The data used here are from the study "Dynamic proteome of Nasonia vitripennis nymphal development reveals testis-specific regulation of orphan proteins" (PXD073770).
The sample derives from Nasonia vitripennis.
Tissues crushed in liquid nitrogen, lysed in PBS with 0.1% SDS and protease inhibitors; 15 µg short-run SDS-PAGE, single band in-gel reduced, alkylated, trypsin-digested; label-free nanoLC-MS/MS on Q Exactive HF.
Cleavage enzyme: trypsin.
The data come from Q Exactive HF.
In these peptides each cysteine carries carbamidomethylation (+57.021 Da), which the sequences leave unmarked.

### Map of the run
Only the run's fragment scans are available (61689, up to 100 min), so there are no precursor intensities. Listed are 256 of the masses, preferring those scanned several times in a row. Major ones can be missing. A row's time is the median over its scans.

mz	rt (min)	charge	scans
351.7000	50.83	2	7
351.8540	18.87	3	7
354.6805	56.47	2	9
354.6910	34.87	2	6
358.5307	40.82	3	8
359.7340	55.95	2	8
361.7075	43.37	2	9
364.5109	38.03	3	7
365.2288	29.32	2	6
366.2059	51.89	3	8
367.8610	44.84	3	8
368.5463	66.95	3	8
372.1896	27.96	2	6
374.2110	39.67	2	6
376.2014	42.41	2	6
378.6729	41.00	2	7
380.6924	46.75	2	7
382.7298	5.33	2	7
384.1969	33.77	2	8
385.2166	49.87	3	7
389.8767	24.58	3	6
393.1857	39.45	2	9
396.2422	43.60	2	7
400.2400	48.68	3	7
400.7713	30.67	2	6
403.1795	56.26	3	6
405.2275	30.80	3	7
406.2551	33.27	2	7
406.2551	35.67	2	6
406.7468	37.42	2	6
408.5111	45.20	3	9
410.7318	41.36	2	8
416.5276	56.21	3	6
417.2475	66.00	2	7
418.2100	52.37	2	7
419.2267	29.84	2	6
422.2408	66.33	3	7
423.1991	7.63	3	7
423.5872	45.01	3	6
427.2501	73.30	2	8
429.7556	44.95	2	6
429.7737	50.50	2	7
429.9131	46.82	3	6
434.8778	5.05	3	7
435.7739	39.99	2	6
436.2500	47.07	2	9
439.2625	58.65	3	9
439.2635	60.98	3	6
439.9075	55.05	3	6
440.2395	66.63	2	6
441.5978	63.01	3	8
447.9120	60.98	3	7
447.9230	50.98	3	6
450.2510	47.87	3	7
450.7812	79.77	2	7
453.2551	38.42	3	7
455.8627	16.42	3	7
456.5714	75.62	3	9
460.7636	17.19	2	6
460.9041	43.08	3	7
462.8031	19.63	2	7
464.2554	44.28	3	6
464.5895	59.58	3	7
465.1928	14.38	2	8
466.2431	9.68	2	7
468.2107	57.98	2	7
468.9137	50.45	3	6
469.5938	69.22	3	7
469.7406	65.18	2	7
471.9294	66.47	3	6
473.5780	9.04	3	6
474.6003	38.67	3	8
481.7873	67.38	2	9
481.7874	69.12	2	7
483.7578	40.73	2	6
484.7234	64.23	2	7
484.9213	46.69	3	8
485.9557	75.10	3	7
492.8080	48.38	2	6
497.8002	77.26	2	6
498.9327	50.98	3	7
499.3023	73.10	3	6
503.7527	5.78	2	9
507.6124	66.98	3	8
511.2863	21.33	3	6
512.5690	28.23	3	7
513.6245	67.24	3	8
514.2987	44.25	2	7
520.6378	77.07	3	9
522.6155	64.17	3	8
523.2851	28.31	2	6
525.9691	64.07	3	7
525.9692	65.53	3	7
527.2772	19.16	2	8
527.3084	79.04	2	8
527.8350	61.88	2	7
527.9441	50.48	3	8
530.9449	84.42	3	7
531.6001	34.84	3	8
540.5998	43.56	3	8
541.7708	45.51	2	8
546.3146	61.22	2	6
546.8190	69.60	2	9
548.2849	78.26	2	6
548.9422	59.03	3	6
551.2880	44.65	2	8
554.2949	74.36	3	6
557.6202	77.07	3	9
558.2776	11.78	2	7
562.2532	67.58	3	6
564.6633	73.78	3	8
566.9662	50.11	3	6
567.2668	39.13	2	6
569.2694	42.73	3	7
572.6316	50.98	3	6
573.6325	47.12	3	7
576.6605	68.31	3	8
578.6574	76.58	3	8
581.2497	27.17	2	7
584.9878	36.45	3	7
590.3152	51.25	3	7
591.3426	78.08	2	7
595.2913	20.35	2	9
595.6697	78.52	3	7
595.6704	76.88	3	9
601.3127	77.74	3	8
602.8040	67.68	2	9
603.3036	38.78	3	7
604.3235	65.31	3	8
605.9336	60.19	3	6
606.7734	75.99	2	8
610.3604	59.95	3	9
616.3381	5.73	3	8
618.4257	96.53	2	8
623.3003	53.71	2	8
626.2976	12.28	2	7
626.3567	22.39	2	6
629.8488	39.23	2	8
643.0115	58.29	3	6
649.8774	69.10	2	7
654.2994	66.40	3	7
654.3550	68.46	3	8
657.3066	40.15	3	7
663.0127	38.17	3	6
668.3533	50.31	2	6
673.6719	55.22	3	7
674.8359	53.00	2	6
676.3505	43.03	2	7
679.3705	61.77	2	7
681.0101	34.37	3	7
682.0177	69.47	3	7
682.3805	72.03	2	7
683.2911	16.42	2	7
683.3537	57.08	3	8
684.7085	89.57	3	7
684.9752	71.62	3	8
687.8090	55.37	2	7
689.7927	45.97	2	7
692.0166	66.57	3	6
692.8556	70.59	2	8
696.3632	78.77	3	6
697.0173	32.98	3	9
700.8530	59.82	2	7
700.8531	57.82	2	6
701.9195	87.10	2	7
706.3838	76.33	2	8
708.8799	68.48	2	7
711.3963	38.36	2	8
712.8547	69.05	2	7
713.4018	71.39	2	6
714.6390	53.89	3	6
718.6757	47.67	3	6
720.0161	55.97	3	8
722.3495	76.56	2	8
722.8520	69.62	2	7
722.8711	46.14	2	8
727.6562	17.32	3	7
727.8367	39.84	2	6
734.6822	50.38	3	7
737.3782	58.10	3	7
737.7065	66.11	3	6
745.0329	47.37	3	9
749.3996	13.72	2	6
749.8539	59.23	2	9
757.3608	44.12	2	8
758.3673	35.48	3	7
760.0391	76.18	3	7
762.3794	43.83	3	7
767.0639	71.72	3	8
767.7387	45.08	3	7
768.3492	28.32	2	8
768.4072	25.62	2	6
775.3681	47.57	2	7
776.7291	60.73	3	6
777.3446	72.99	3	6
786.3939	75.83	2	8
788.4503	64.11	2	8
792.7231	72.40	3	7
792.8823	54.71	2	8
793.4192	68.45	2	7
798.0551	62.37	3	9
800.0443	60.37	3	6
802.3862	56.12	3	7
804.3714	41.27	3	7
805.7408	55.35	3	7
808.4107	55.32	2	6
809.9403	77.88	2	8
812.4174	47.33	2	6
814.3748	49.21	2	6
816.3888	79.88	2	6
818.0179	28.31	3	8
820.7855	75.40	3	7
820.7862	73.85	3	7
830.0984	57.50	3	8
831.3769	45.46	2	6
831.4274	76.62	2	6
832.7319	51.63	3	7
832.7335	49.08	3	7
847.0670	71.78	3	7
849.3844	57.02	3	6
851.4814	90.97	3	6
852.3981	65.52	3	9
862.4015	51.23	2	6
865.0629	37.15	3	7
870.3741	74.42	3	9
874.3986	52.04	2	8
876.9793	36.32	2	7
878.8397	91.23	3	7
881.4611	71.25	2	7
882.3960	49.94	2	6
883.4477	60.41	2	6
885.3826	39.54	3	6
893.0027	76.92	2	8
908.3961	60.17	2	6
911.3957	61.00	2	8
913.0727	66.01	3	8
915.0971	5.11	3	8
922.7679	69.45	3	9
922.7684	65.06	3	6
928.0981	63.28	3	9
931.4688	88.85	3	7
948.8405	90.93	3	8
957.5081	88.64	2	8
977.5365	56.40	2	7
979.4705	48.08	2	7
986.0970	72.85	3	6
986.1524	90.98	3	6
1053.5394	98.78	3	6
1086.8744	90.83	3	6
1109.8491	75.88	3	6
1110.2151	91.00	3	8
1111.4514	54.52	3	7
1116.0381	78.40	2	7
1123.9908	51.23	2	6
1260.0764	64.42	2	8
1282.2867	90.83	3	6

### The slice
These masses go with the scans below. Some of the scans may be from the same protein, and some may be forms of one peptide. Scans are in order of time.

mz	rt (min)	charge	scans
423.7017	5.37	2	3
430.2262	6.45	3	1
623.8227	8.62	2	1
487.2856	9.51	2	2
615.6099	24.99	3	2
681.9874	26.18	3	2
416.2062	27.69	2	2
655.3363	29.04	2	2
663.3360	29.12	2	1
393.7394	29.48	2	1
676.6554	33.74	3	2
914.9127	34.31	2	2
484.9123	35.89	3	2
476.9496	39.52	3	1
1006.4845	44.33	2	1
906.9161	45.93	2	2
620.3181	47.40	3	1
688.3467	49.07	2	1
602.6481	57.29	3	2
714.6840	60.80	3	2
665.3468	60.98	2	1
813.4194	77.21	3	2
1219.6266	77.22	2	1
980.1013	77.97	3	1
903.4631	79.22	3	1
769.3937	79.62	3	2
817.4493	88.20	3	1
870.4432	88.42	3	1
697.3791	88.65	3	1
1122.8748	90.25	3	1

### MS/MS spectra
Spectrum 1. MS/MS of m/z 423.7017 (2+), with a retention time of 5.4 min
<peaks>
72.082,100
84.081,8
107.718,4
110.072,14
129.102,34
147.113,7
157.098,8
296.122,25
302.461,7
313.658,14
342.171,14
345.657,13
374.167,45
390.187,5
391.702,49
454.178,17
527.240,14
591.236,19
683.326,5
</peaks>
What it could be:
1. VGVHCM[+15.9949]K	near certain
Protein: Profilin (100114163, A0A7M7G7T1)
Fragment assignments:
72.082 imm. V
391.702 parent-CH4SO++
374.167 y6++
129.102 a2+
296.122 y4++
591.236 y4+
454.178 y3+
527.240 y4-CH4SO+
110.072 imm. H
313.658 y5-CH4SO++
342.171 y6-CH4SO++
345.657 y5++
157.098 b2+
84.081 imm. K-NH3
147.113 y1+
683.326 y6-CH4SO+

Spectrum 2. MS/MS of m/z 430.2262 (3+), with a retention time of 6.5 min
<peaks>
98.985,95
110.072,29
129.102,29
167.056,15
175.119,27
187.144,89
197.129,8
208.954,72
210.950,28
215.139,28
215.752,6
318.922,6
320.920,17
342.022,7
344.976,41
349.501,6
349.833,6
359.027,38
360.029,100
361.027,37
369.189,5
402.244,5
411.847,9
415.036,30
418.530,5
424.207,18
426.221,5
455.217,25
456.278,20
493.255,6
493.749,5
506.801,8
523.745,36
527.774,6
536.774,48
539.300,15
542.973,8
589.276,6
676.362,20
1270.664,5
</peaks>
What it could be:
1. TISTAHHHVQR as its M+2 isotope	very likely
Protein: a variant or close relative of Acylamino-acid-releasing enzyme (100677815, A0A7M7GLZ3)
Fragment assignments:
187.144 a2+
536.774 y9++
110.072 imm. H
215.139 b2+
175.119 y1+
676.362 y5+
539.300 y4+
197.129 b2-H2O+
527.774 y9-H2O++
493.255 y8++
402.244 y3+

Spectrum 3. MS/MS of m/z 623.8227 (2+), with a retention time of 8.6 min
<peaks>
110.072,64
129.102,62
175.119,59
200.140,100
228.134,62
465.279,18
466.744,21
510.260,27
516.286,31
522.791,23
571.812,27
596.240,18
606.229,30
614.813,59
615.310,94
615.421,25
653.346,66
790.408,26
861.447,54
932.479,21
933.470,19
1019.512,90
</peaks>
What it could be:
1. NLSAAHHNVQR	near certain
Protein: Acylamino-acid-releasing enzyme (100677815, A0A7M7GLZ3)
Fragment assignments:
200.140 a2+
615.310 parent-NH3++
1019.512 y9+
653.346 y5+
110.072 imm. H
228.134 b2+
614.813 parent-H2O++
175.119 y1+
861.447 y7+
516.286 y4+
510.260 y9++
790.408 y6+
466.744 y8++
932.479 y8+

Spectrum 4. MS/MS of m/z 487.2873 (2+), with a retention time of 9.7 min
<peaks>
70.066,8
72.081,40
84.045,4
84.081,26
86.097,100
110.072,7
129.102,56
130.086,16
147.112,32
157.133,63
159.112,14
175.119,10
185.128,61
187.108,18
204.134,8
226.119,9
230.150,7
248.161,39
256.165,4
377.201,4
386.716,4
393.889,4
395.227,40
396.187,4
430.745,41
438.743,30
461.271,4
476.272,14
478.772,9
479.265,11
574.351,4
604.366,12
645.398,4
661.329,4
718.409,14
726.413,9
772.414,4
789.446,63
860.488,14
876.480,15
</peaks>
What it could be:
1. LAANKVETK	near certain
Protein: Acylamino-acid-releasing enzyme (100677815, A0A7M7GLZ3)
Fragment assignments:
86.097 imm. L/I
789.446 y7+
157.133 a2+
185.128 b2+
129.102 y1-H2O+
430.745 y8++
72.081 imm. V
395.227 y7++
248.161 y2+
147.112 y1+
84.081 imm. K-NH3
130.086 y1-NH3+
718.409 y6+
476.272 y4+
860.488 y8+
604.366 y5+
726.413 b7+
478.772 parent-NH3++
230.150 y2-H2O+
386.716 y7-NH3++
377.201 y3+
772.414 y7-NH3+
84.045 imm. E-H2O
256.165 b3+

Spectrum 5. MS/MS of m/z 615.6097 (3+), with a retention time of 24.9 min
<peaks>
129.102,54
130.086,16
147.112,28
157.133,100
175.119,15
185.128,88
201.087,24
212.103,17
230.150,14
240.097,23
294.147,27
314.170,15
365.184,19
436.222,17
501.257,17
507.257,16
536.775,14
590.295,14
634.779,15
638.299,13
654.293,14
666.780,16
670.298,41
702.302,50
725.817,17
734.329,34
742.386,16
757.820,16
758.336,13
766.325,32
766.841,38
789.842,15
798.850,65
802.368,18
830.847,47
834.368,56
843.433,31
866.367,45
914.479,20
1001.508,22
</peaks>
What it could be:
1. LAEQAERYDDM[+15.9949]AAAM[+15.9949]K	near certain
Protein: 14-3-3 protein zeta (A0A7M7QM96)
Fragment assignments:
157.133 a2+
185.128 b2+
798.850 y14-CH4SO++
834.368 y15-CH4SO++
129.102 y1-H2O+
702.302 y12++
830.847 y14++
866.367 y15++
670.298 y12-CH4SO++
734.329 y13-CH4SO++
766.325 y13++
147.112 y1+
294.147 y2+
201.087 int. AE
365.184 y3+
436.222 y4+
666.780 y11++
757.820 y13-NH3++
507.257 y5+
130.086 y1-NH3+
634.779 y11-CH4SO++
314.170 b3+
230.150 y2-CH4SO+
590.295 y6-CH4SO+
654.293 y6+

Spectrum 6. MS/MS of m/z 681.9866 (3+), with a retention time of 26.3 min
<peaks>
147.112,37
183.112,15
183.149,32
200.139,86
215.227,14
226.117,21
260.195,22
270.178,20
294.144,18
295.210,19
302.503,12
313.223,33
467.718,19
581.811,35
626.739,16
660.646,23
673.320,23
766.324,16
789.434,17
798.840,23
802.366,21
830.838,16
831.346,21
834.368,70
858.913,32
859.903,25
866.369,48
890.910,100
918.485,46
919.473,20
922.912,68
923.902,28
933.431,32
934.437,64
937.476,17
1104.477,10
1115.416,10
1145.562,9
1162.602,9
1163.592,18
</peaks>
Against scan 5, this peptide measures about 199.13 Da heavier. Recurring here: scan 5's y1+, y2+, y13++, y14++ and y15++.
What it could be:
1. AKLAEQAERYDDM[+15.9949]AAAM[+15.9949]K	very likely
Protein: 14-3-3 protein zeta (A0A7M7QM96)
Fragment assignments:
890.910 y16-CH4SO++
200.139 b2+
834.368 y15-CH4SO++
922.912 y16++
866.369 y15++
147.112 y1+
313.223 b3+
831.346 y14++ iso1
295.210 b3-H2O+
294.144 y2+
766.324 y13++
830.838 y14++
183.112 b2-NH3+

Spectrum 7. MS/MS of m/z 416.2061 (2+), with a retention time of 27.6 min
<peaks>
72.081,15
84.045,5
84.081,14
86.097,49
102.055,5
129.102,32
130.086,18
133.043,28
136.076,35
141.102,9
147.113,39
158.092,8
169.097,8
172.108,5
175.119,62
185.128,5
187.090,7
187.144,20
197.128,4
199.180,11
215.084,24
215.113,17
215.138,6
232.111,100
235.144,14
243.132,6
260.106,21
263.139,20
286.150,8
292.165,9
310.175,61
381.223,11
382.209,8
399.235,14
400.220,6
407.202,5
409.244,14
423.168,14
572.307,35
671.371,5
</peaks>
What it could be:
1. CVPQAEK	toss-up
Protein: Peptidase S1 domain-containing protein (A0A7M7H8Q8), if the peptide is right
Fragment assignments:
232.111 a2+
147.113 y1+
572.307 y5+
129.102 y1-H2O+
133.043 a1+
260.106 b2+
130.086 y1-NH3+
72.081 imm. V
84.081 imm. K-NH3
84.045 imm. E-H2O
102.055 imm. E
671.371 y6+
407.202 parent-H2O++

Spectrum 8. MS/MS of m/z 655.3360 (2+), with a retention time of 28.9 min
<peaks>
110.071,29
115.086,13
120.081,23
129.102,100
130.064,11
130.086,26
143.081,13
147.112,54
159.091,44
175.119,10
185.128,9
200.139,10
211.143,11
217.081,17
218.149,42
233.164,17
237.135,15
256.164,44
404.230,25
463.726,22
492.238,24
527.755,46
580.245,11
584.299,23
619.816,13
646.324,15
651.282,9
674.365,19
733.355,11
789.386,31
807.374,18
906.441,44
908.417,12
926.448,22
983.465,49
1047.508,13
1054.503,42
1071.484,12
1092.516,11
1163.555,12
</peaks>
What it could be:
1. AAIAGHDGNVWAK	near certain
Protein: Profilin (100114163, A0A7M7G7T1)
Fragment assignments:
129.102 y1-H2O+
147.112 y1+
983.465 y9+
527.755 y10++
256.164 b3+
906.441 b10+
159.091 imm. W
218.149 y2+
1054.503 y10+
789.386 y7+
110.071 imm. H
130.086 y1-NH3+
404.230 y3+
492.238 y9++
584.299 y11++
926.448 y8+
463.726 y8++
674.365 y6+
807.374 b9+
646.324 parent-H2O++
115.086 a2+
143.081 b2+
619.816 y12++
1163.555 b12+
1092.516 b11+
200.139 y2-H2O+
185.128 int. AI

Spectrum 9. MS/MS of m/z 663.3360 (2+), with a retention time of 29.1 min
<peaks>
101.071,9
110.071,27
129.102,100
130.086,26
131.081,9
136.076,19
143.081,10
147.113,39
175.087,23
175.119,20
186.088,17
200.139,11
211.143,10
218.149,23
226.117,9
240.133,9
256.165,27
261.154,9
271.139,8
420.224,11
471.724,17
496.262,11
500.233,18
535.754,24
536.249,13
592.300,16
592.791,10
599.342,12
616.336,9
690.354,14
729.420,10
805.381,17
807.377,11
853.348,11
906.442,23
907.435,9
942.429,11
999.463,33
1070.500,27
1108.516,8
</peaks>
Against scan 8, the neutral mass is about 16.00 Da heavier. The peaks in common include that scan's b2+, b3+, b9+, b10+, y1+ and y2+. Shifted by that mass, divided by the ion's charge: scan 8's b11+ to 1108.516, y3+ to 420.224, y6+ to 690.354, y7+ to 805.381, y8++ to 471.724.
What it could be:
1. AAIAGHDGNVW[+15.9949]AK	very likely
Protein: Profilin (100114163, A0A7M7G7T1)
Fragment assignments:
129.102 y1-H2O+
147.113 y1+
999.463 y9+
1070.500 y10+
110.071 imm. H
256.165 b3+
130.086 y1-NH3+
535.754 y10++
906.442 b10+
218.149 y2+
500.233 y9++
471.724 y8++
805.381 y7+
592.300 y11++
690.354 y6+
200.139 y2-H2O+
420.224 y3+
807.377 b9+
143.081 b2+
1108.516 b11+
271.139 int. GNV

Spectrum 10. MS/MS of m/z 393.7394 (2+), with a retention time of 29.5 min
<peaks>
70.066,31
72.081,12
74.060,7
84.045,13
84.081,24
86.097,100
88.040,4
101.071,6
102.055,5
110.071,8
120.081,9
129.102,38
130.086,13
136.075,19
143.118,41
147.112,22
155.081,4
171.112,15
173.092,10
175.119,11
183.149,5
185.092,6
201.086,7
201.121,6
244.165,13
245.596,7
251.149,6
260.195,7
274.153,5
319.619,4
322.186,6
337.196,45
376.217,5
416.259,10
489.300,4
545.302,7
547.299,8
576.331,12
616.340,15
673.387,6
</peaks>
What it could be:
1. IPSIASAK	near certain
Protein: Acylamino-acid-releasing enzyme (100677815, A0A7M7GLZ3)
Fragment assignments:
86.097 imm. L/I
337.196 y7++
129.102 y1-H2O+
70.066 imm. P
84.081 imm. K-NH3
147.112 y1+
130.086 y1-NH3+
576.331 y6+
673.387 y7+
185.092 int. PS
201.121 y2-NH3+
183.149 a2+
376.217 y4+
489.300 y5+

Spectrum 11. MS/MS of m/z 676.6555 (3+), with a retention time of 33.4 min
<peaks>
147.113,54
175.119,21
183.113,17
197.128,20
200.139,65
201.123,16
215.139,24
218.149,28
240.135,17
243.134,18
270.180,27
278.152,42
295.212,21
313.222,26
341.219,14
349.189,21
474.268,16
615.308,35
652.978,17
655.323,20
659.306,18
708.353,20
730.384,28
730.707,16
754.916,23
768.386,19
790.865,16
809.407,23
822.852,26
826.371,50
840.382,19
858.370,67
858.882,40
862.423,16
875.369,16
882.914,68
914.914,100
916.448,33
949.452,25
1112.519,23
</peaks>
Against scan 6, this peptide measures about 15.99 Da lighter. The peaks in common include that scan's b2+, b3+ and y1+. Shifted by that mass, divided by the ion's charge: that scan's y2+ to 278.152, y14++ to 822.852, y15++ to 858.370, y16++ to 914.914.
What it could be:
1. AKLAEQAERYDDM[+15.9949]AAAMK	very likely
Protein: 14-3-3 protein zeta (A0A7M7QM96)
Fragment assignments:
914.914 y16++
882.914 y16-CH4SO++
858.370 y15++
200.139 b2+
147.113 y1+
826.371 y15-CH4SO++
278.152 y2+
822.852 y14++
313.222 b3+
295.212 b3-H2O+
349.189 y3+
655.323 parent-CH4SO+++
840.382 b15++
652.978 y17+++
183.113 b2-NH3+

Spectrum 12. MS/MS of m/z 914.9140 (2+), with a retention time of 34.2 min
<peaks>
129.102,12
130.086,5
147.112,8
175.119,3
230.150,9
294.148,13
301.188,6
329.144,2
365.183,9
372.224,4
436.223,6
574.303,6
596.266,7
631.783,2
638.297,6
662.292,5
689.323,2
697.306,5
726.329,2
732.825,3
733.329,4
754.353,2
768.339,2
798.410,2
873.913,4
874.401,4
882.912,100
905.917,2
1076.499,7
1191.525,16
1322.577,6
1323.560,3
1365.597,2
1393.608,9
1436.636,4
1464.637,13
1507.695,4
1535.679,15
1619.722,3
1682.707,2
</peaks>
Against scan 5, the neutral mass is about 15.99 Da lighter. Recurring here: that scan's y1+, y2+, y3+ and y4+. Shifted by that mass: that scan's y6+ to 638.297.
What it could be:
1. LAEQAERYDDMAAAM[+15.9949]K	near certain
Protein: 14-3-3 protein zeta (A0A7M7QM96)
Fragment assignments:
882.912 parent-CH4SO++
1191.525 b10+
1535.679 b14+
294.148 y2+
1464.637 b13+
129.102 y1-H2O+
1393.608 b12+
230.150 y2-CH4SO+
365.183 y3+
147.112 y1+
1076.499 b9+
596.266 b10++
436.223 y4+
1322.577 b11+
638.297 y6+
301.188 y3-CH4SO+
574.303 y6-CH4SO+
697.306 b12++
130.086 y1-NH3+
733.329 b13++ iso1
372.224 y4-CH4SO+
1436.636 a13+
732.825 b13++
905.917 parent-H2O++
329.144 int. AEQ
689.323 y7-CH4SO+
1682.707 b15+
798.410 b7+
768.339 b14++

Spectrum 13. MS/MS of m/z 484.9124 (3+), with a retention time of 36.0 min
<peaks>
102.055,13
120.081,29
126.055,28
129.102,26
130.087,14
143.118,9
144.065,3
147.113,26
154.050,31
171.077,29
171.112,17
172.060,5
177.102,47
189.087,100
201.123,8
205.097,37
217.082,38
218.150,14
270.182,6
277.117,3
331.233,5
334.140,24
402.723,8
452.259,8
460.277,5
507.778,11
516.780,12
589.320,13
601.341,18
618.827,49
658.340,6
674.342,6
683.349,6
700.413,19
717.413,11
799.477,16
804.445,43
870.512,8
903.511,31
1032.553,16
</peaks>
What it could be:
1. SEGFEVSKEELAK	near certain
Protein: Profilin (100114163, A0A7M7G7T1)
Fragment assignments:
189.087 a2+
618.827 y11++
177.102 int. GF-CO
804.445 y7+
217.082 b2+
205.097 int. GF
903.511 y8+
120.081 imm. F
129.102 y1-H2O+
147.113 y1+
334.140 int. EGF
1032.553 y9+
130.087 y1-NH3+
218.150 y2+
589.320 y5+
102.055 imm. E
516.780 y9++
717.413 y6+
507.778 y9-H2O++
201.123 y2-NH3+
452.259 y8++
402.723 y7++
674.342 y12-H2O++
683.349 y12++
331.233 y3+
460.277 y4+
277.117 int. FE

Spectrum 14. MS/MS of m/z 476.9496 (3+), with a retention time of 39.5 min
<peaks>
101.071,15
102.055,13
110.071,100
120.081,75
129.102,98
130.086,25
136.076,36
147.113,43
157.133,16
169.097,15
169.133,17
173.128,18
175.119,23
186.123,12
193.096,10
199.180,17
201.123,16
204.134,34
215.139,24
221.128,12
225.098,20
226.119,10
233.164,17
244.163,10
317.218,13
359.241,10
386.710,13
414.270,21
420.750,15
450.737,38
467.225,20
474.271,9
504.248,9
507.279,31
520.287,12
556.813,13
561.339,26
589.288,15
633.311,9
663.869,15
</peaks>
What it could be:
1. HSLISPHQLVIGK	near certain
Protein: Acylamino-acid-releasing enzyme (100677815, A0A7M7GLZ3)
Fragment assignments:
110.071 imm. H
129.102 y1-H2O+
147.113 y1+
450.737 b8++
204.134 y2+
507.279 b9++
130.086 y1-NH3+
225.098 b2+
101.071 imm. Q
317.218 y3+
386.710 b7++
556.813 b10++
186.123 y2-H2O+
520.287 b5-H2O+

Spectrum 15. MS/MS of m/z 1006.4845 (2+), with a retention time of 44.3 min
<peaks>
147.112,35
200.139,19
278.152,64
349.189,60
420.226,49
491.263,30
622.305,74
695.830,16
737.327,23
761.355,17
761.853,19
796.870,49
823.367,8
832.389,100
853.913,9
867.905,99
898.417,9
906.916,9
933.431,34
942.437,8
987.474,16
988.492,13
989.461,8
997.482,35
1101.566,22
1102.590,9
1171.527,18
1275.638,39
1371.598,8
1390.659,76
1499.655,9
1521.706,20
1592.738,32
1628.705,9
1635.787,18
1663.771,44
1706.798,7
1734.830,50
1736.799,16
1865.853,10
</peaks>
Against scan 11, this peptide measures about 15.99 Da lighter. The peaks in common include that scan's b2+, y1+, y2+ and y3+. Shifted by that mass, divided by the ion's charge: that scan's b15++ to 832.389, y16++ to 906.916.
What it could be:
1. AKLAEQAERYDDMAAAMK	very likely
Protein: 14-3-3 protein zeta (A0A7M7QM96)
Fragment assignments:
832.389 b15++
867.905 b16++
1390.659 b12+
622.305 y6+
278.152 y2+
349.189 y3+
1734.830 b16+
796.870 b14++
420.226 y4+
1663.771 b15+
1275.638 b11+
997.482 parent-H2O++
147.112 y1+
933.431 b17++
1592.738 b14+
491.263 y5+
737.327 y7+
1521.706 b13+
761.853 b13++ iso1
200.139 b2+
1171.527 y10+
1635.787 a15+
761.355 b13++
695.830 b12++
1865.853 b17+
906.916 y16++
1499.655 y13+
1628.705 y14+
1371.598 y12+

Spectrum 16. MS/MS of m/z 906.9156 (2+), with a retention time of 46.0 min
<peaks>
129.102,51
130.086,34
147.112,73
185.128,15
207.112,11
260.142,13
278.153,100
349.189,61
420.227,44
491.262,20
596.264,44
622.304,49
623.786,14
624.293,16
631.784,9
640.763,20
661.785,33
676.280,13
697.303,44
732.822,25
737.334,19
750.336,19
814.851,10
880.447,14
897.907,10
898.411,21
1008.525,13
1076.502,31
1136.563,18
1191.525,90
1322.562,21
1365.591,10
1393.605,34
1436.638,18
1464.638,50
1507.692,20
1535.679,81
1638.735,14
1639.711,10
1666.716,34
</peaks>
Against scan 12, the neutral mass is about 16.00 Da lighter. The peaks in common include that scan's b10++, b11+, b12+, b12++, b13+, b13++, b14+ and y1+. Moved by the same mass: scan 12's b15+ to 1666.716, y2+ to 278.153, y3+ to 349.189, y4+ to 420.227, y6+ to 622.304.
What it could be:
1. LAEQAERYDDMAAAMK	near certain
Protein: 14-3-3 protein zeta (A0A7M7QM96)
Fragment assignments:
278.153 y2+
1191.525 b10+
1535.679 b14+
147.112 y1+
349.189 y3+
129.102 y1-H2O+
1464.638 b13+
622.304 y6+
697.303 b12++
596.264 b10++
420.227 y4+
1666.716 b15+
130.086 y1-NH3+
1393.605 b12+
661.785 b11++
1076.502 b9+
732.822 b13++
1322.562 b11+
491.262 y5+
750.336 y13++
737.334 y7+
1436.638 a13+
624.293 b6-H2O+
185.128 b2+
260.142 y2-H2O+
814.851 y14++
897.907 parent-H2O++

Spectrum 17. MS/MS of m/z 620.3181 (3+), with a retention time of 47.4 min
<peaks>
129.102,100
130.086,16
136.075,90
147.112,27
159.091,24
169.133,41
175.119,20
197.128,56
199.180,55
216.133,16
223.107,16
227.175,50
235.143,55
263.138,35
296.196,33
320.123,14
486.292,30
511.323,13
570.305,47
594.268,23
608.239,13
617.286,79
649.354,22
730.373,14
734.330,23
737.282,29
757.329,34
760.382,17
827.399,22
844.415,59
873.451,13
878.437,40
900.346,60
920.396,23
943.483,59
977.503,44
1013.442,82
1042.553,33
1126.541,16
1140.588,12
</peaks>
What it could be:
1. SKQFIEIWDNQHVSK	toss-up
Protein: Acylamino-acid-releasing enzyme (100677815, A0A7M7GLZ3), if the peptide is right
Fragment assignments:
129.102 y1-H2O+
147.112 y1+
159.091 imm. W
827.399 y7+
130.086 y1-NH3+
216.133 b2+

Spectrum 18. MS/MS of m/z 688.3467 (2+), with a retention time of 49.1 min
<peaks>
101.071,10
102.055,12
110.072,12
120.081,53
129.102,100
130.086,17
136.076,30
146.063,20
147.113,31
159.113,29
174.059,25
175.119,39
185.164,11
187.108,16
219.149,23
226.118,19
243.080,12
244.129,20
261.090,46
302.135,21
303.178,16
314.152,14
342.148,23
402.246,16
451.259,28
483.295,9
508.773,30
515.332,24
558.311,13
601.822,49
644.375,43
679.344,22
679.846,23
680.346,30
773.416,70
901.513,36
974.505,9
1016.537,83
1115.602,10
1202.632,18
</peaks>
What it could be:
1. [+42.0106]-MSVDKEELVQR	near certain
Protein: 14-3-3 protein zeta (A0A7M7QM96)
Fragment assignments:
1016.537 y8+
773.416 y6+
601.822 y10++
261.090 b2+
644.375 y5+
175.119 y1+
901.513 y7+
508.773 y8++
680.346 parent-H2O++ iso2
159.113 int. SV-CO
451.259 y7++
174.059 b1+
515.332 y4+
342.148 b3-H2O+
679.846 parent-H2O++ iso1
679.344 parent-H2O++
302.135 int. SVD
244.129 int. DK
146.063 a1+
1202.632 y10+
303.178 y2+
187.108 int. SV
402.246 y3+
558.311 y9++
243.080 b2-H2O+
102.055 imm. E
1115.602 y9+
101.071 imm. Q

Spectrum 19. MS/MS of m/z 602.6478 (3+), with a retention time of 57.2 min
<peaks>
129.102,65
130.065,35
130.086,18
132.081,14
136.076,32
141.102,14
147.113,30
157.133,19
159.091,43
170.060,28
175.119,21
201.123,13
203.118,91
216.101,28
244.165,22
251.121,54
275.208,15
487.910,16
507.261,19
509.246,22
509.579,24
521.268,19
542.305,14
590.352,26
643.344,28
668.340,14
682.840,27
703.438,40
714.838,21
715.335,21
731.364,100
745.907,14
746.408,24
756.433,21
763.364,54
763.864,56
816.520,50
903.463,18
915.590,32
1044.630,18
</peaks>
What it could be:
1. WESSSNAEVLIDTVKK	near certain
Protein: Acylamino-acid-releasing enzyme (100677815, A0A7M7GLZ3)
Fragment assignments:
129.102 y1-H2O+
816.520 y7+
159.091 imm. W
703.438 y6+
915.590 y8+
147.113 y1+
590.352 y5+
746.408 y14++ iso1
903.463 parent++
130.086 y1-NH3+
1044.630 y9+
275.208 y2+
745.907 y14++

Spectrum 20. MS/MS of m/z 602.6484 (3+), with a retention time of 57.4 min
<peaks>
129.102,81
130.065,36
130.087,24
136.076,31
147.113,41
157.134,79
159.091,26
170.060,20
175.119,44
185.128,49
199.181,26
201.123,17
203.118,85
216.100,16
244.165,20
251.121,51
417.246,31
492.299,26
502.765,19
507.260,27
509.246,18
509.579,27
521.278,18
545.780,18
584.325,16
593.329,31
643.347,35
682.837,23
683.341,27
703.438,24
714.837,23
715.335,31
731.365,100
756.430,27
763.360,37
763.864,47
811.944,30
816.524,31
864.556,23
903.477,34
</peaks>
The same precursor as scan 19 and at about the same time. The peaks in common include that scan's y1+, y6+ and y7+.
What it could be:
1. WESSSNAEVLIDTVKK	toss-up
Protein: Acylamino-acid-releasing enzyme (100677815, A0A7M7GLZ3), if the peptide is right
Fragment assignments:
129.102 y1-H2O+
147.113 y1+
816.524 y7+
159.091 imm. W
703.438 y6+
130.087 y1-NH3+

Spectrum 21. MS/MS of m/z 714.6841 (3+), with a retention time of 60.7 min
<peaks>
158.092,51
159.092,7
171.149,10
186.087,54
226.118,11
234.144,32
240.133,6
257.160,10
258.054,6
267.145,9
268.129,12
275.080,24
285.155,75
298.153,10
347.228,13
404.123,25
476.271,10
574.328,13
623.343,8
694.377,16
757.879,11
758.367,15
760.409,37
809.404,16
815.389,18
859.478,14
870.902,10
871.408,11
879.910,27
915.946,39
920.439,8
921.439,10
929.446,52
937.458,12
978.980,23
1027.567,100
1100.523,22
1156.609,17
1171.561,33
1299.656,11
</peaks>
What it could be:
1. NAVVEDSQKAYQDAFEISK	near certain
Protein: 14-3-3 protein zeta (A0A7M7QM96)
Fragment assignments:
285.155 b3+
186.087 b2+
929.446 y16++
158.092 a2+
1171.561 y10+
234.144 y2+
879.910 y15++
978.980 y17++
1100.523 y9+
815.389 y14++
809.404 y7+
694.377 y6+
347.228 y3+
268.129 b3-NH3+
937.458 y8+
871.408 y15-H2O++ iso1
757.879 y13++
1299.656 y11+
476.271 y4+
257.160 a3+
870.902 y15-H2O++
267.145 b3-H2O+
623.343 y5+
920.439 y8-NH3+

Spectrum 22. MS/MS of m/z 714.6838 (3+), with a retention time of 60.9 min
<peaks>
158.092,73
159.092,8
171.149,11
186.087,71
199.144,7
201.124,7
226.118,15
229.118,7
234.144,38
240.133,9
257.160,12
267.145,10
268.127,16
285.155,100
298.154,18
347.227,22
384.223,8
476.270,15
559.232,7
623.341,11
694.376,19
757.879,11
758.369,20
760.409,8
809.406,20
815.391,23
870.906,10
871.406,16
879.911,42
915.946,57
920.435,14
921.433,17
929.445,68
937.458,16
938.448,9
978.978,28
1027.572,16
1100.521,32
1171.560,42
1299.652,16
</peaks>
The same precursor as scan 21 and at about the same time. Shared peaks include that scan's y9+, y10+, y11+, y13++, y14++, y15++, y16++ and y17++.
What it could be:
1. NAVVEDSQKAYQDAFEISK	near certain
Protein: 14-3-3 protein zeta (A0A7M7QM96)
Fragment assignments:
285.155 b3+
158.092 a2+
186.087 b2+
929.445 y16++
1171.560 y10+
879.911 y15++
234.144 y2+
1100.521 y9+
978.978 y17++
815.391 y14++
347.227 y3+
809.406 y7+
694.376 y6+
268.127 b3-NH3+
937.458 y8+
1299.652 y11+
871.406 y15-H2O++ iso1
476.270 y4+
920.435 y8-NH3+
257.160 a3+
757.879 y13++
171.149 int. VV-CO
623.341 y5+
267.145 b3-H2O+
870.906 y15-H2O++
384.223 b4+
229.118 int. VE
199.144 int. VV
201.124 int. IS

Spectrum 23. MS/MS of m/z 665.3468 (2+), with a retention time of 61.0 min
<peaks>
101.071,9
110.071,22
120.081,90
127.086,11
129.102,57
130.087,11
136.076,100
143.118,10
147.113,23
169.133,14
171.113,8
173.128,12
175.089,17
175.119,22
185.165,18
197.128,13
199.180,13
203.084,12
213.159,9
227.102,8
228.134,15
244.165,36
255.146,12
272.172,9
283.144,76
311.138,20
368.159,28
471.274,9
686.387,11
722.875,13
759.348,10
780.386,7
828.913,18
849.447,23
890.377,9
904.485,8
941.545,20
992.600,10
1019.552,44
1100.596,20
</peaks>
What it could be:
1. FYGLYNQSLPK	near certain
Protein: Acylamino-acid-releasing enzyme (100677815, A0A7M7GLZ3)
Fragment assignments:
136.076 imm. Y
120.081 imm. F
283.144 a2+
129.102 y1-H2O+
1019.552 y9+
244.165 y2+
368.159 b3+
147.113 y1+
849.447 y7+
311.138 b2+
686.387 y6+
130.087 y1-NH3+
143.118 int. GL-CO
101.071 imm. Q
171.113 int. GL

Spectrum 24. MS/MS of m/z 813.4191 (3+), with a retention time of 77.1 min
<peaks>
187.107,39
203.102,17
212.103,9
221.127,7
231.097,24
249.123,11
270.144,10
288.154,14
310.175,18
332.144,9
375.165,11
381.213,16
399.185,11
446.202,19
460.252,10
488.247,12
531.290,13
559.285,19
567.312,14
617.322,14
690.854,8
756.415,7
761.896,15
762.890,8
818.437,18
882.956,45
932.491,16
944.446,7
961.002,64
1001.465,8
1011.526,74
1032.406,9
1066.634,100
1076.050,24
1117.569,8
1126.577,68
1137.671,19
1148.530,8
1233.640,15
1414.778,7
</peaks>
What it could be:
1. SVTETGVELSNEERNLLSVAYK	near certain
Protein: 14-3-3 protein zeta (A0A7M7QM96)
Fragment assignments:
1011.526 y18++
1126.577 y20++
961.002 y17++
882.956 y15++
187.107 b2+
1076.050 y19++
231.097 int. TE
818.437 y14++
310.175 y2+
203.102 int. TE-CO
381.213 y3+
932.491 y16++
761.896 y13++
567.312 y5+
288.154 b3+
399.185 b4-H2O+
270.144 b3-H2O+
332.144 int. TET
1117.569 y20-H2O++
Further peaks fit a co-eluting peptide: DM[+15.9949]HGDSPYLIM[+15.9949]FGPDICGPGTK/3 at m/z 814.03, with y9+ 944.446, y10+ 1001.465, b9+ 1032.406, y11+ 1148.530

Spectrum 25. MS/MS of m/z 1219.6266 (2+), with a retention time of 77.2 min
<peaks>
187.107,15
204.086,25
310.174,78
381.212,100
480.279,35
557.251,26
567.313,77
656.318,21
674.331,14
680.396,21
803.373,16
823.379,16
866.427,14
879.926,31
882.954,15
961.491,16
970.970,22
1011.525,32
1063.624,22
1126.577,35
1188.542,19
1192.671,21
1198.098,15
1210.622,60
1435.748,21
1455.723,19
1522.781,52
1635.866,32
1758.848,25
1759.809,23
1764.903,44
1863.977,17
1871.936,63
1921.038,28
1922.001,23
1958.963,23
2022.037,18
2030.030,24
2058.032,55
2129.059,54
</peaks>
Same neutral mass as scan 24, in a different charge state and at about the same time. Shared peaks include that scan's b2+, y2+, y3+, y5+, y15++, y18++ and y20++.
What it could be:
1. SVTETGVELSNEERNLLSVAYK	near certain
Protein: 14-3-3 protein zeta (A0A7M7QM96)
Fragment assignments:
381.212 y3+
310.174 y2+
567.313 y5+
1871.936 b17+
1210.622 parent-H2O++
2058.032 b19+
2129.059 b20+
1522.781 y13+
1764.903 y15+
480.279 y4+
1126.577 y20++
1635.866 y14+
1011.525 y18++
879.926 b16++
557.251 b6-H2O+
1758.848 b16+
2030.030 a19+
1958.963 b18+
1063.624 y9+
970.970 b18-H2O++
1192.671 y10+
656.318 b7-H2O+
1435.748 y12+
680.396 y6+
2022.037 y18+
1863.977 y16+
803.373 b8+
823.379 b15++
187.107 b2+
882.954 y15++
674.331 b7+

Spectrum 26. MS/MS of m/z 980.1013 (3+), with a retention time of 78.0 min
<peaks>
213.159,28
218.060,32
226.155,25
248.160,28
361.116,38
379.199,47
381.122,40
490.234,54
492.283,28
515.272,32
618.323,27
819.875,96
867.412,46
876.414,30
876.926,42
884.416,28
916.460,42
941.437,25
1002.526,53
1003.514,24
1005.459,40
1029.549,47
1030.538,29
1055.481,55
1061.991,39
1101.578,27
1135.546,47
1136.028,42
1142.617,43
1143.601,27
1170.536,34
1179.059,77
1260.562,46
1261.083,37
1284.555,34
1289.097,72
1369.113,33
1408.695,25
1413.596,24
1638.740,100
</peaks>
What it could be:
1. AECGYSFLEELPKENDGNYNDIMTK as its M+1 isotope	near certain
Protein: Acylamino-acid-releasing enzyme (100677815, A0A7M7GLZ3)
Fragment assignments:
1638.740 y14+
819.875 y14++
1179.059 y20++
1289.097 y22++
1055.481 y9+
1135.546 y19++
379.199 y3+
1260.562 y21++
867.412 y15-H2O++
1005.459 y17++
381.122 int. CGY
1061.991 y18++
361.116 b3+
1170.536 y20-NH3++
1284.555 y11+
1369.113 y23++
218.060 int. CG
876.414 y15++
884.416 y7+
248.160 y2+
492.283 y4+
226.155 int. PK
1413.596 y12+

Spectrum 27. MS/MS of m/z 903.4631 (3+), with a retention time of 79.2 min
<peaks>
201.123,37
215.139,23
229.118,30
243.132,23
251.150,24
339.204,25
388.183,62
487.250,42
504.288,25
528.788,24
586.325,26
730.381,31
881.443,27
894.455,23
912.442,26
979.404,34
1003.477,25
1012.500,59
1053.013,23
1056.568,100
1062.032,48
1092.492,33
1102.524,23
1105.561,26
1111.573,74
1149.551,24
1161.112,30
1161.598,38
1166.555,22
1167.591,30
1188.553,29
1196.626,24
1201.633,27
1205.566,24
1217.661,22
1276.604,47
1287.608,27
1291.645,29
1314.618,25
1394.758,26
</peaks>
What it could be:
1. TSQAVVVSLYEDPIQPQQAASVVEK and a sodium ion in place of a proton (+21.982 Da), position not fixed by the fragments	toss-up
Protein: Profilin (100114163, A0A7M7G7T1), if the peptide is right
Fragment assignments:
1056.568 y10+
1111.573 y20++
388.183 b4+
1012.500 y18++
1062.032 y19++
487.250 b5+
201.123 int. SL
1167.591 y11-NH3+
1161.112 y21++
229.118 int. VE
912.442 y16++
1394.758 y13+
586.325 b6+
339.204 int. PIQ
1314.618 b12+
528.788 y10++
1196.626 y22++

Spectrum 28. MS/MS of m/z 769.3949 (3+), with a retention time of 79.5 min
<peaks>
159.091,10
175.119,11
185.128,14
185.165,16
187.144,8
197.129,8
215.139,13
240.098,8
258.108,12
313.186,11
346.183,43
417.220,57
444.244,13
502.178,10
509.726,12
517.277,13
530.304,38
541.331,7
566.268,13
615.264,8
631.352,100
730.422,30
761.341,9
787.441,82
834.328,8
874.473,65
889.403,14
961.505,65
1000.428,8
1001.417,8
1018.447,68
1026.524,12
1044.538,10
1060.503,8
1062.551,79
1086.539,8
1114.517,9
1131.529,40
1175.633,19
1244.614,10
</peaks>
What it could be:
1. LAQGFDEQELLTSSGVTLAGNR	near certain
Protein: Profilin (100114163, A0A7M7G7T1)
Fragment assignments:
631.352 y6+
787.441 y8+
1062.551 y11+
1018.447 b9+
874.473 y9+
961.505 y10+
417.220 y4+
346.183 y3+
1131.529 b10+
530.304 y5+
730.422 y7+
1175.633 y12+
889.403 b8+
185.128 b2+
215.139 int. LT
517.277 b5+
258.108 int. EQ
313.186 b3+
175.119 y1+
1044.538 y11-H2O+
1244.614 b11+
502.178 int. DEQE
761.341 b7+
197.129 int. LT-H2O
1000.428 b9-H2O+
1001.417 b9-NH3+
187.144 int. LT-CO
240.098 int. EQ-H2O

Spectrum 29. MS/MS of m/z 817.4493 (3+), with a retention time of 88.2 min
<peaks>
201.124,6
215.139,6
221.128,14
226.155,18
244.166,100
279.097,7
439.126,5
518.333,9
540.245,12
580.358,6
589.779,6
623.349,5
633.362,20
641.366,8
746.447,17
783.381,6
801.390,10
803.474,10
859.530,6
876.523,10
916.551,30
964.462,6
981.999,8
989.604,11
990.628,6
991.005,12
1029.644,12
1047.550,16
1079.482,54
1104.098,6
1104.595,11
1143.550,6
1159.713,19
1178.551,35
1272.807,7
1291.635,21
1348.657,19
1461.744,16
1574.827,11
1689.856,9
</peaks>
What it could be:
1. ELREICYDVLGLLDKYLIPK	near certain
Protein: 14-3-3 protein zeta (A0A7M7QM96)
Fragment assignments:
244.166 y2+
1079.482 b8+
1178.551 b9+
1291.635 b10+
1348.657 b11+
1159.713 y10+
226.155 y2-H2O+
1461.744 b12+
1047.550 b17++
991.005 b16++
540.245 b8++
1104.595 b18++ iso1
1574.827 b13+
989.604 y8+
876.523 y7+
801.390 b6+
1689.856 b14+
518.333 int. KYLI
641.366 b5+
981.999 b16-H2O++
279.097 int. YD
1272.807 y11+
589.779 b9++
783.381 b6-H2O+
1104.098 b18++
580.358 y10++
964.462 b7+
215.139 a2+
623.349 b5-H2O+
439.126 int. CYD

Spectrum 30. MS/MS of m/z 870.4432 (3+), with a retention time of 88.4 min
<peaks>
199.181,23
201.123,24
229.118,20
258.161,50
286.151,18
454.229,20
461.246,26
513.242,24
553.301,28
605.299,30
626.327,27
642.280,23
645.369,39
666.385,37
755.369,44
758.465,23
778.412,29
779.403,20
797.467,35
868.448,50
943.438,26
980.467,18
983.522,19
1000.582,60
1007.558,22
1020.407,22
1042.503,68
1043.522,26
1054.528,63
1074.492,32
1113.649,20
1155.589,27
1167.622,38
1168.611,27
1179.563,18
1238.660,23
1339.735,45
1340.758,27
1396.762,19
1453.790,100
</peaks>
What it could be:
1. KDEVEIDNVINTALWLLEHNDK as its M+1 isotope	toss-up
2. KDEVEIDNVIN[+0.9840]TALWLLEHNDK	toss-up
Protein: Acylamino-acid-releasing enzyme (100677815, A0A7M7GLZ3)
Fragment assignments for the leading candidate:
1042.503 b9+
1054.528 y8+
868.448 y7+
755.369 y6+
1167.622 y9+
626.327 b11-H2O++
1155.589 b10+
943.438 b8+
513.242 y4+
1238.660 y10+
642.280 y5+
454.229 b4-H2O+

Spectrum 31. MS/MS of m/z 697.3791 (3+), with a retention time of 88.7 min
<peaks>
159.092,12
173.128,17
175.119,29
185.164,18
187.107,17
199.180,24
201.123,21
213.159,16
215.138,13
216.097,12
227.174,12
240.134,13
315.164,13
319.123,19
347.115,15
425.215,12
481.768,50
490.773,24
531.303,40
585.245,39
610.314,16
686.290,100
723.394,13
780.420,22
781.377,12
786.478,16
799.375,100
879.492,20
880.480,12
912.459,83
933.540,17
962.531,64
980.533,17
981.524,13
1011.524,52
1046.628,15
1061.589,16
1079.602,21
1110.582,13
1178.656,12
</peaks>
What it could be:
1. IPVNDALGVTVVLLTCSYR	near certain
Protein: Histone chaperone asf1 (100123569, A0A7M7G9H2)
Fragment assignments:
799.375 y6+
686.290 y5+
912.459 y7+
962.531 b10-H2O+
1011.524 y8+
585.245 y4+
175.119 y1+
199.180 int. LL-CO
780.420 b8+
201.123 int. VT
1079.602 b11+
879.492 b9+
185.164 int. VL-CO
980.533 b10+
173.128 int. VT-CO
213.159 int. VL
1061.589 b11-H2O+
610.314 b6+
215.138 int. LT
723.394 b7+
1110.582 y9+
227.174 int. LL
1178.656 b12+
781.377 y6-H2O+
425.215 y3+

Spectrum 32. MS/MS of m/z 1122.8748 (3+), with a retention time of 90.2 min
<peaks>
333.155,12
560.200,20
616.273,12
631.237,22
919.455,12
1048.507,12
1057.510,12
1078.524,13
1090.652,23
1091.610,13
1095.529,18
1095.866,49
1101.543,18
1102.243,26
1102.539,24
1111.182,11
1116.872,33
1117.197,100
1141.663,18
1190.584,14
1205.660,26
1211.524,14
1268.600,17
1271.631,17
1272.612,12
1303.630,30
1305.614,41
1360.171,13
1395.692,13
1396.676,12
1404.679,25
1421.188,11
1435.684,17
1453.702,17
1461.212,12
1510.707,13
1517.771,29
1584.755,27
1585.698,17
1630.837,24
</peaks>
What it could be:
1. QAFDDAIAELDTLNEDSYKDSTLIM[+15.9949]QLLR plus a sodium ion in place of a proton (+21.982 Da), site not determined	toss-up
Protein: 14-3-3 protein zeta (A0A7M7QM96), if the peptide is right
Fragment assignments:
1117.197 parent-NH3+++
1116.872 parent-H2O+++
1303.630 y22++
1205.660 y10+
631.237 b6-NH3+
560.200 b5-NH3+
1271.631 y22-CH4SO++
1395.692 y24++
1510.707 y26++
1360.171 y23++

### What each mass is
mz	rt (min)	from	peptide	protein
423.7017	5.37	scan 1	VGVHCM[+15.9949]K	Profilin (A0A7M7G7T1)
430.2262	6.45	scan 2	TISTAHHHVQR as its M+2 isotope	a variant or close relative of Acylamino-acid-releasing enzyme (A0A7M7GLZ3)
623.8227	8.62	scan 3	NLSAAHHNVQR	Acylamino-acid-releasing enzyme (A0A7M7GLZ3)
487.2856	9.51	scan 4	LAANKVETK	Acylamino-acid-releasing enzyme (A0A7M7GLZ3)
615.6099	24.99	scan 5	LAEQAERYDDM[+15.9949]AAAM[+15.9949]K	14-3-3 protein zeta (A0A7M7QM96)
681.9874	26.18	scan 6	AKLAEQAERYDDM[+15.9949]AAAM[+15.9949]K	14-3-3 protein zeta (A0A7M7QM96)
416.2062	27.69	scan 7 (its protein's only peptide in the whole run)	CVPQAEK (uncertain)	Peptidase S1 domain-containing protein (A0A7M7H8Q8), if the peptide is right (rests on one peptide)
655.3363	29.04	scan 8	AAIAGHDGNVWAK	Profilin (A0A7M7G7T1)
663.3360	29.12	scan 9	AAIAGHDGNVW[+15.9949]AK	Profilin (A0A7M7G7T1)
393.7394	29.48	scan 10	IPSIASAK	Acylamino-acid-releasing enzyme (A0A7M7GLZ3)
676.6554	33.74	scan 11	AKLAEQAERYDDM[+15.9949]AAAMK	14-3-3 protein zeta (A0A7M7QM96)
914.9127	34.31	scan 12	LAEQAERYDDMAAAM[+15.9949]K	14-3-3 protein zeta (A0A7M7QM96)
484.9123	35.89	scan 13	SEGFEVSKEELAK	Profilin (A0A7M7G7T1)
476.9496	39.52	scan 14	HSLISPHQLVIGK	Acylamino-acid-releasing enzyme (A0A7M7GLZ3)
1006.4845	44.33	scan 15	AKLAEQAERYDDMAAAMK	14-3-3 protein zeta (A0A7M7QM96)
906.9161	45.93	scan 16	LAEQAERYDDMAAAMK	14-3-3 protein zeta (A0A7M7QM96)
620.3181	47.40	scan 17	SKQFIEIWDNQHVSK (uncertain)	Acylamino-acid-releasing enzyme (A0A7M7GLZ3), if the peptide is right
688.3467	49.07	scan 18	[+42.0106]-MSVDKEELVQR	14-3-3 protein zeta (A0A7M7QM96)
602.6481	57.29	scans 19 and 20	WESSSNAEVLIDTVKK	Acylamino-acid-releasing enzyme (A0A7M7GLZ3)
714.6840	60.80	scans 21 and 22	NAVVEDSQKAYQDAFEISK	14-3-3 protein zeta (A0A7M7QM96)
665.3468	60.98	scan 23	FYGLYNQSLPK	Acylamino-acid-releasing enzyme (A0A7M7GLZ3)
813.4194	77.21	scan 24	SVTETGVELSNEERNLLSVAYK	14-3-3 protein zeta (A0A7M7QM96)
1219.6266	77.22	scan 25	SVTETGVELSNEERNLLSVAYK	14-3-3 protein zeta (A0A7M7QM96)
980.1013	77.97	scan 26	AECGYSFLEELPKENDGNYNDIMTK as its M+1 isotope	Acylamino-acid-releasing enzyme (A0A7M7GLZ3)
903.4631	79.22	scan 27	TSQAVVVSLYEDPIQPQQAASVVEK + a sodium ion in place of a proton (+21.982 Da) (site open) (only a guess)	Profilin (A0A7M7G7T1), if the peptide is right
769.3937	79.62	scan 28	LAQGFDEQELLTSSGVTLAGNR	Profilin (A0A7M7G7T1)
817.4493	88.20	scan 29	ELREICYDVLGLLDKYLIPK	14-3-3 protein zeta (A0A7M7QM96)
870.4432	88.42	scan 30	KDEVEIDNVINTALWLLEHNDK as its M+1 isotope (uncertain)	Acylamino-acid-releasing enzyme (A0A7M7GLZ3)
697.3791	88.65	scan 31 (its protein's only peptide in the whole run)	IPVNDALGVTVVLLTCSYR	Histone chaperone asf1 (A0A7M7G9H2) (rests on one peptide)
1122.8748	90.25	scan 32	QAFDDAIAELDTLNEDSYKDSTLIM[+15.9949]QLLR plus a sodium ion in place of a proton (+21.982 Da), site not determined (only a guess)	14-3-3 protein zeta (A0A7M7QM96), if the peptide is right

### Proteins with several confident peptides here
- Scans 1, 8, 9, 13 and 28: 4 peptides of Profilin (100114163, A0A7M7G7T1). These scans cover residues 20-67 and 85-91 of its 126 residues. Scan 27 may belong here too.
- Scans 2, 3, 4, 10, 14, 19, 23, 26 and 30: 9 peptides of Acylamino-acid-releasing enzyme (100677815, A0A7M7GLZ3) or of its close relatives. Scans 17 and 20 may belong here too.
- Scans 5, 6, 11, 12, 15, 16, 18, 21, 22, 24, 25 and 29: 6 peptides of 14-3-3 protein zeta (A0A7M7QM96). These scans cover residues 1-51, 91-110 and 141-159 of its 247 residues. Scan 32 may belong here too.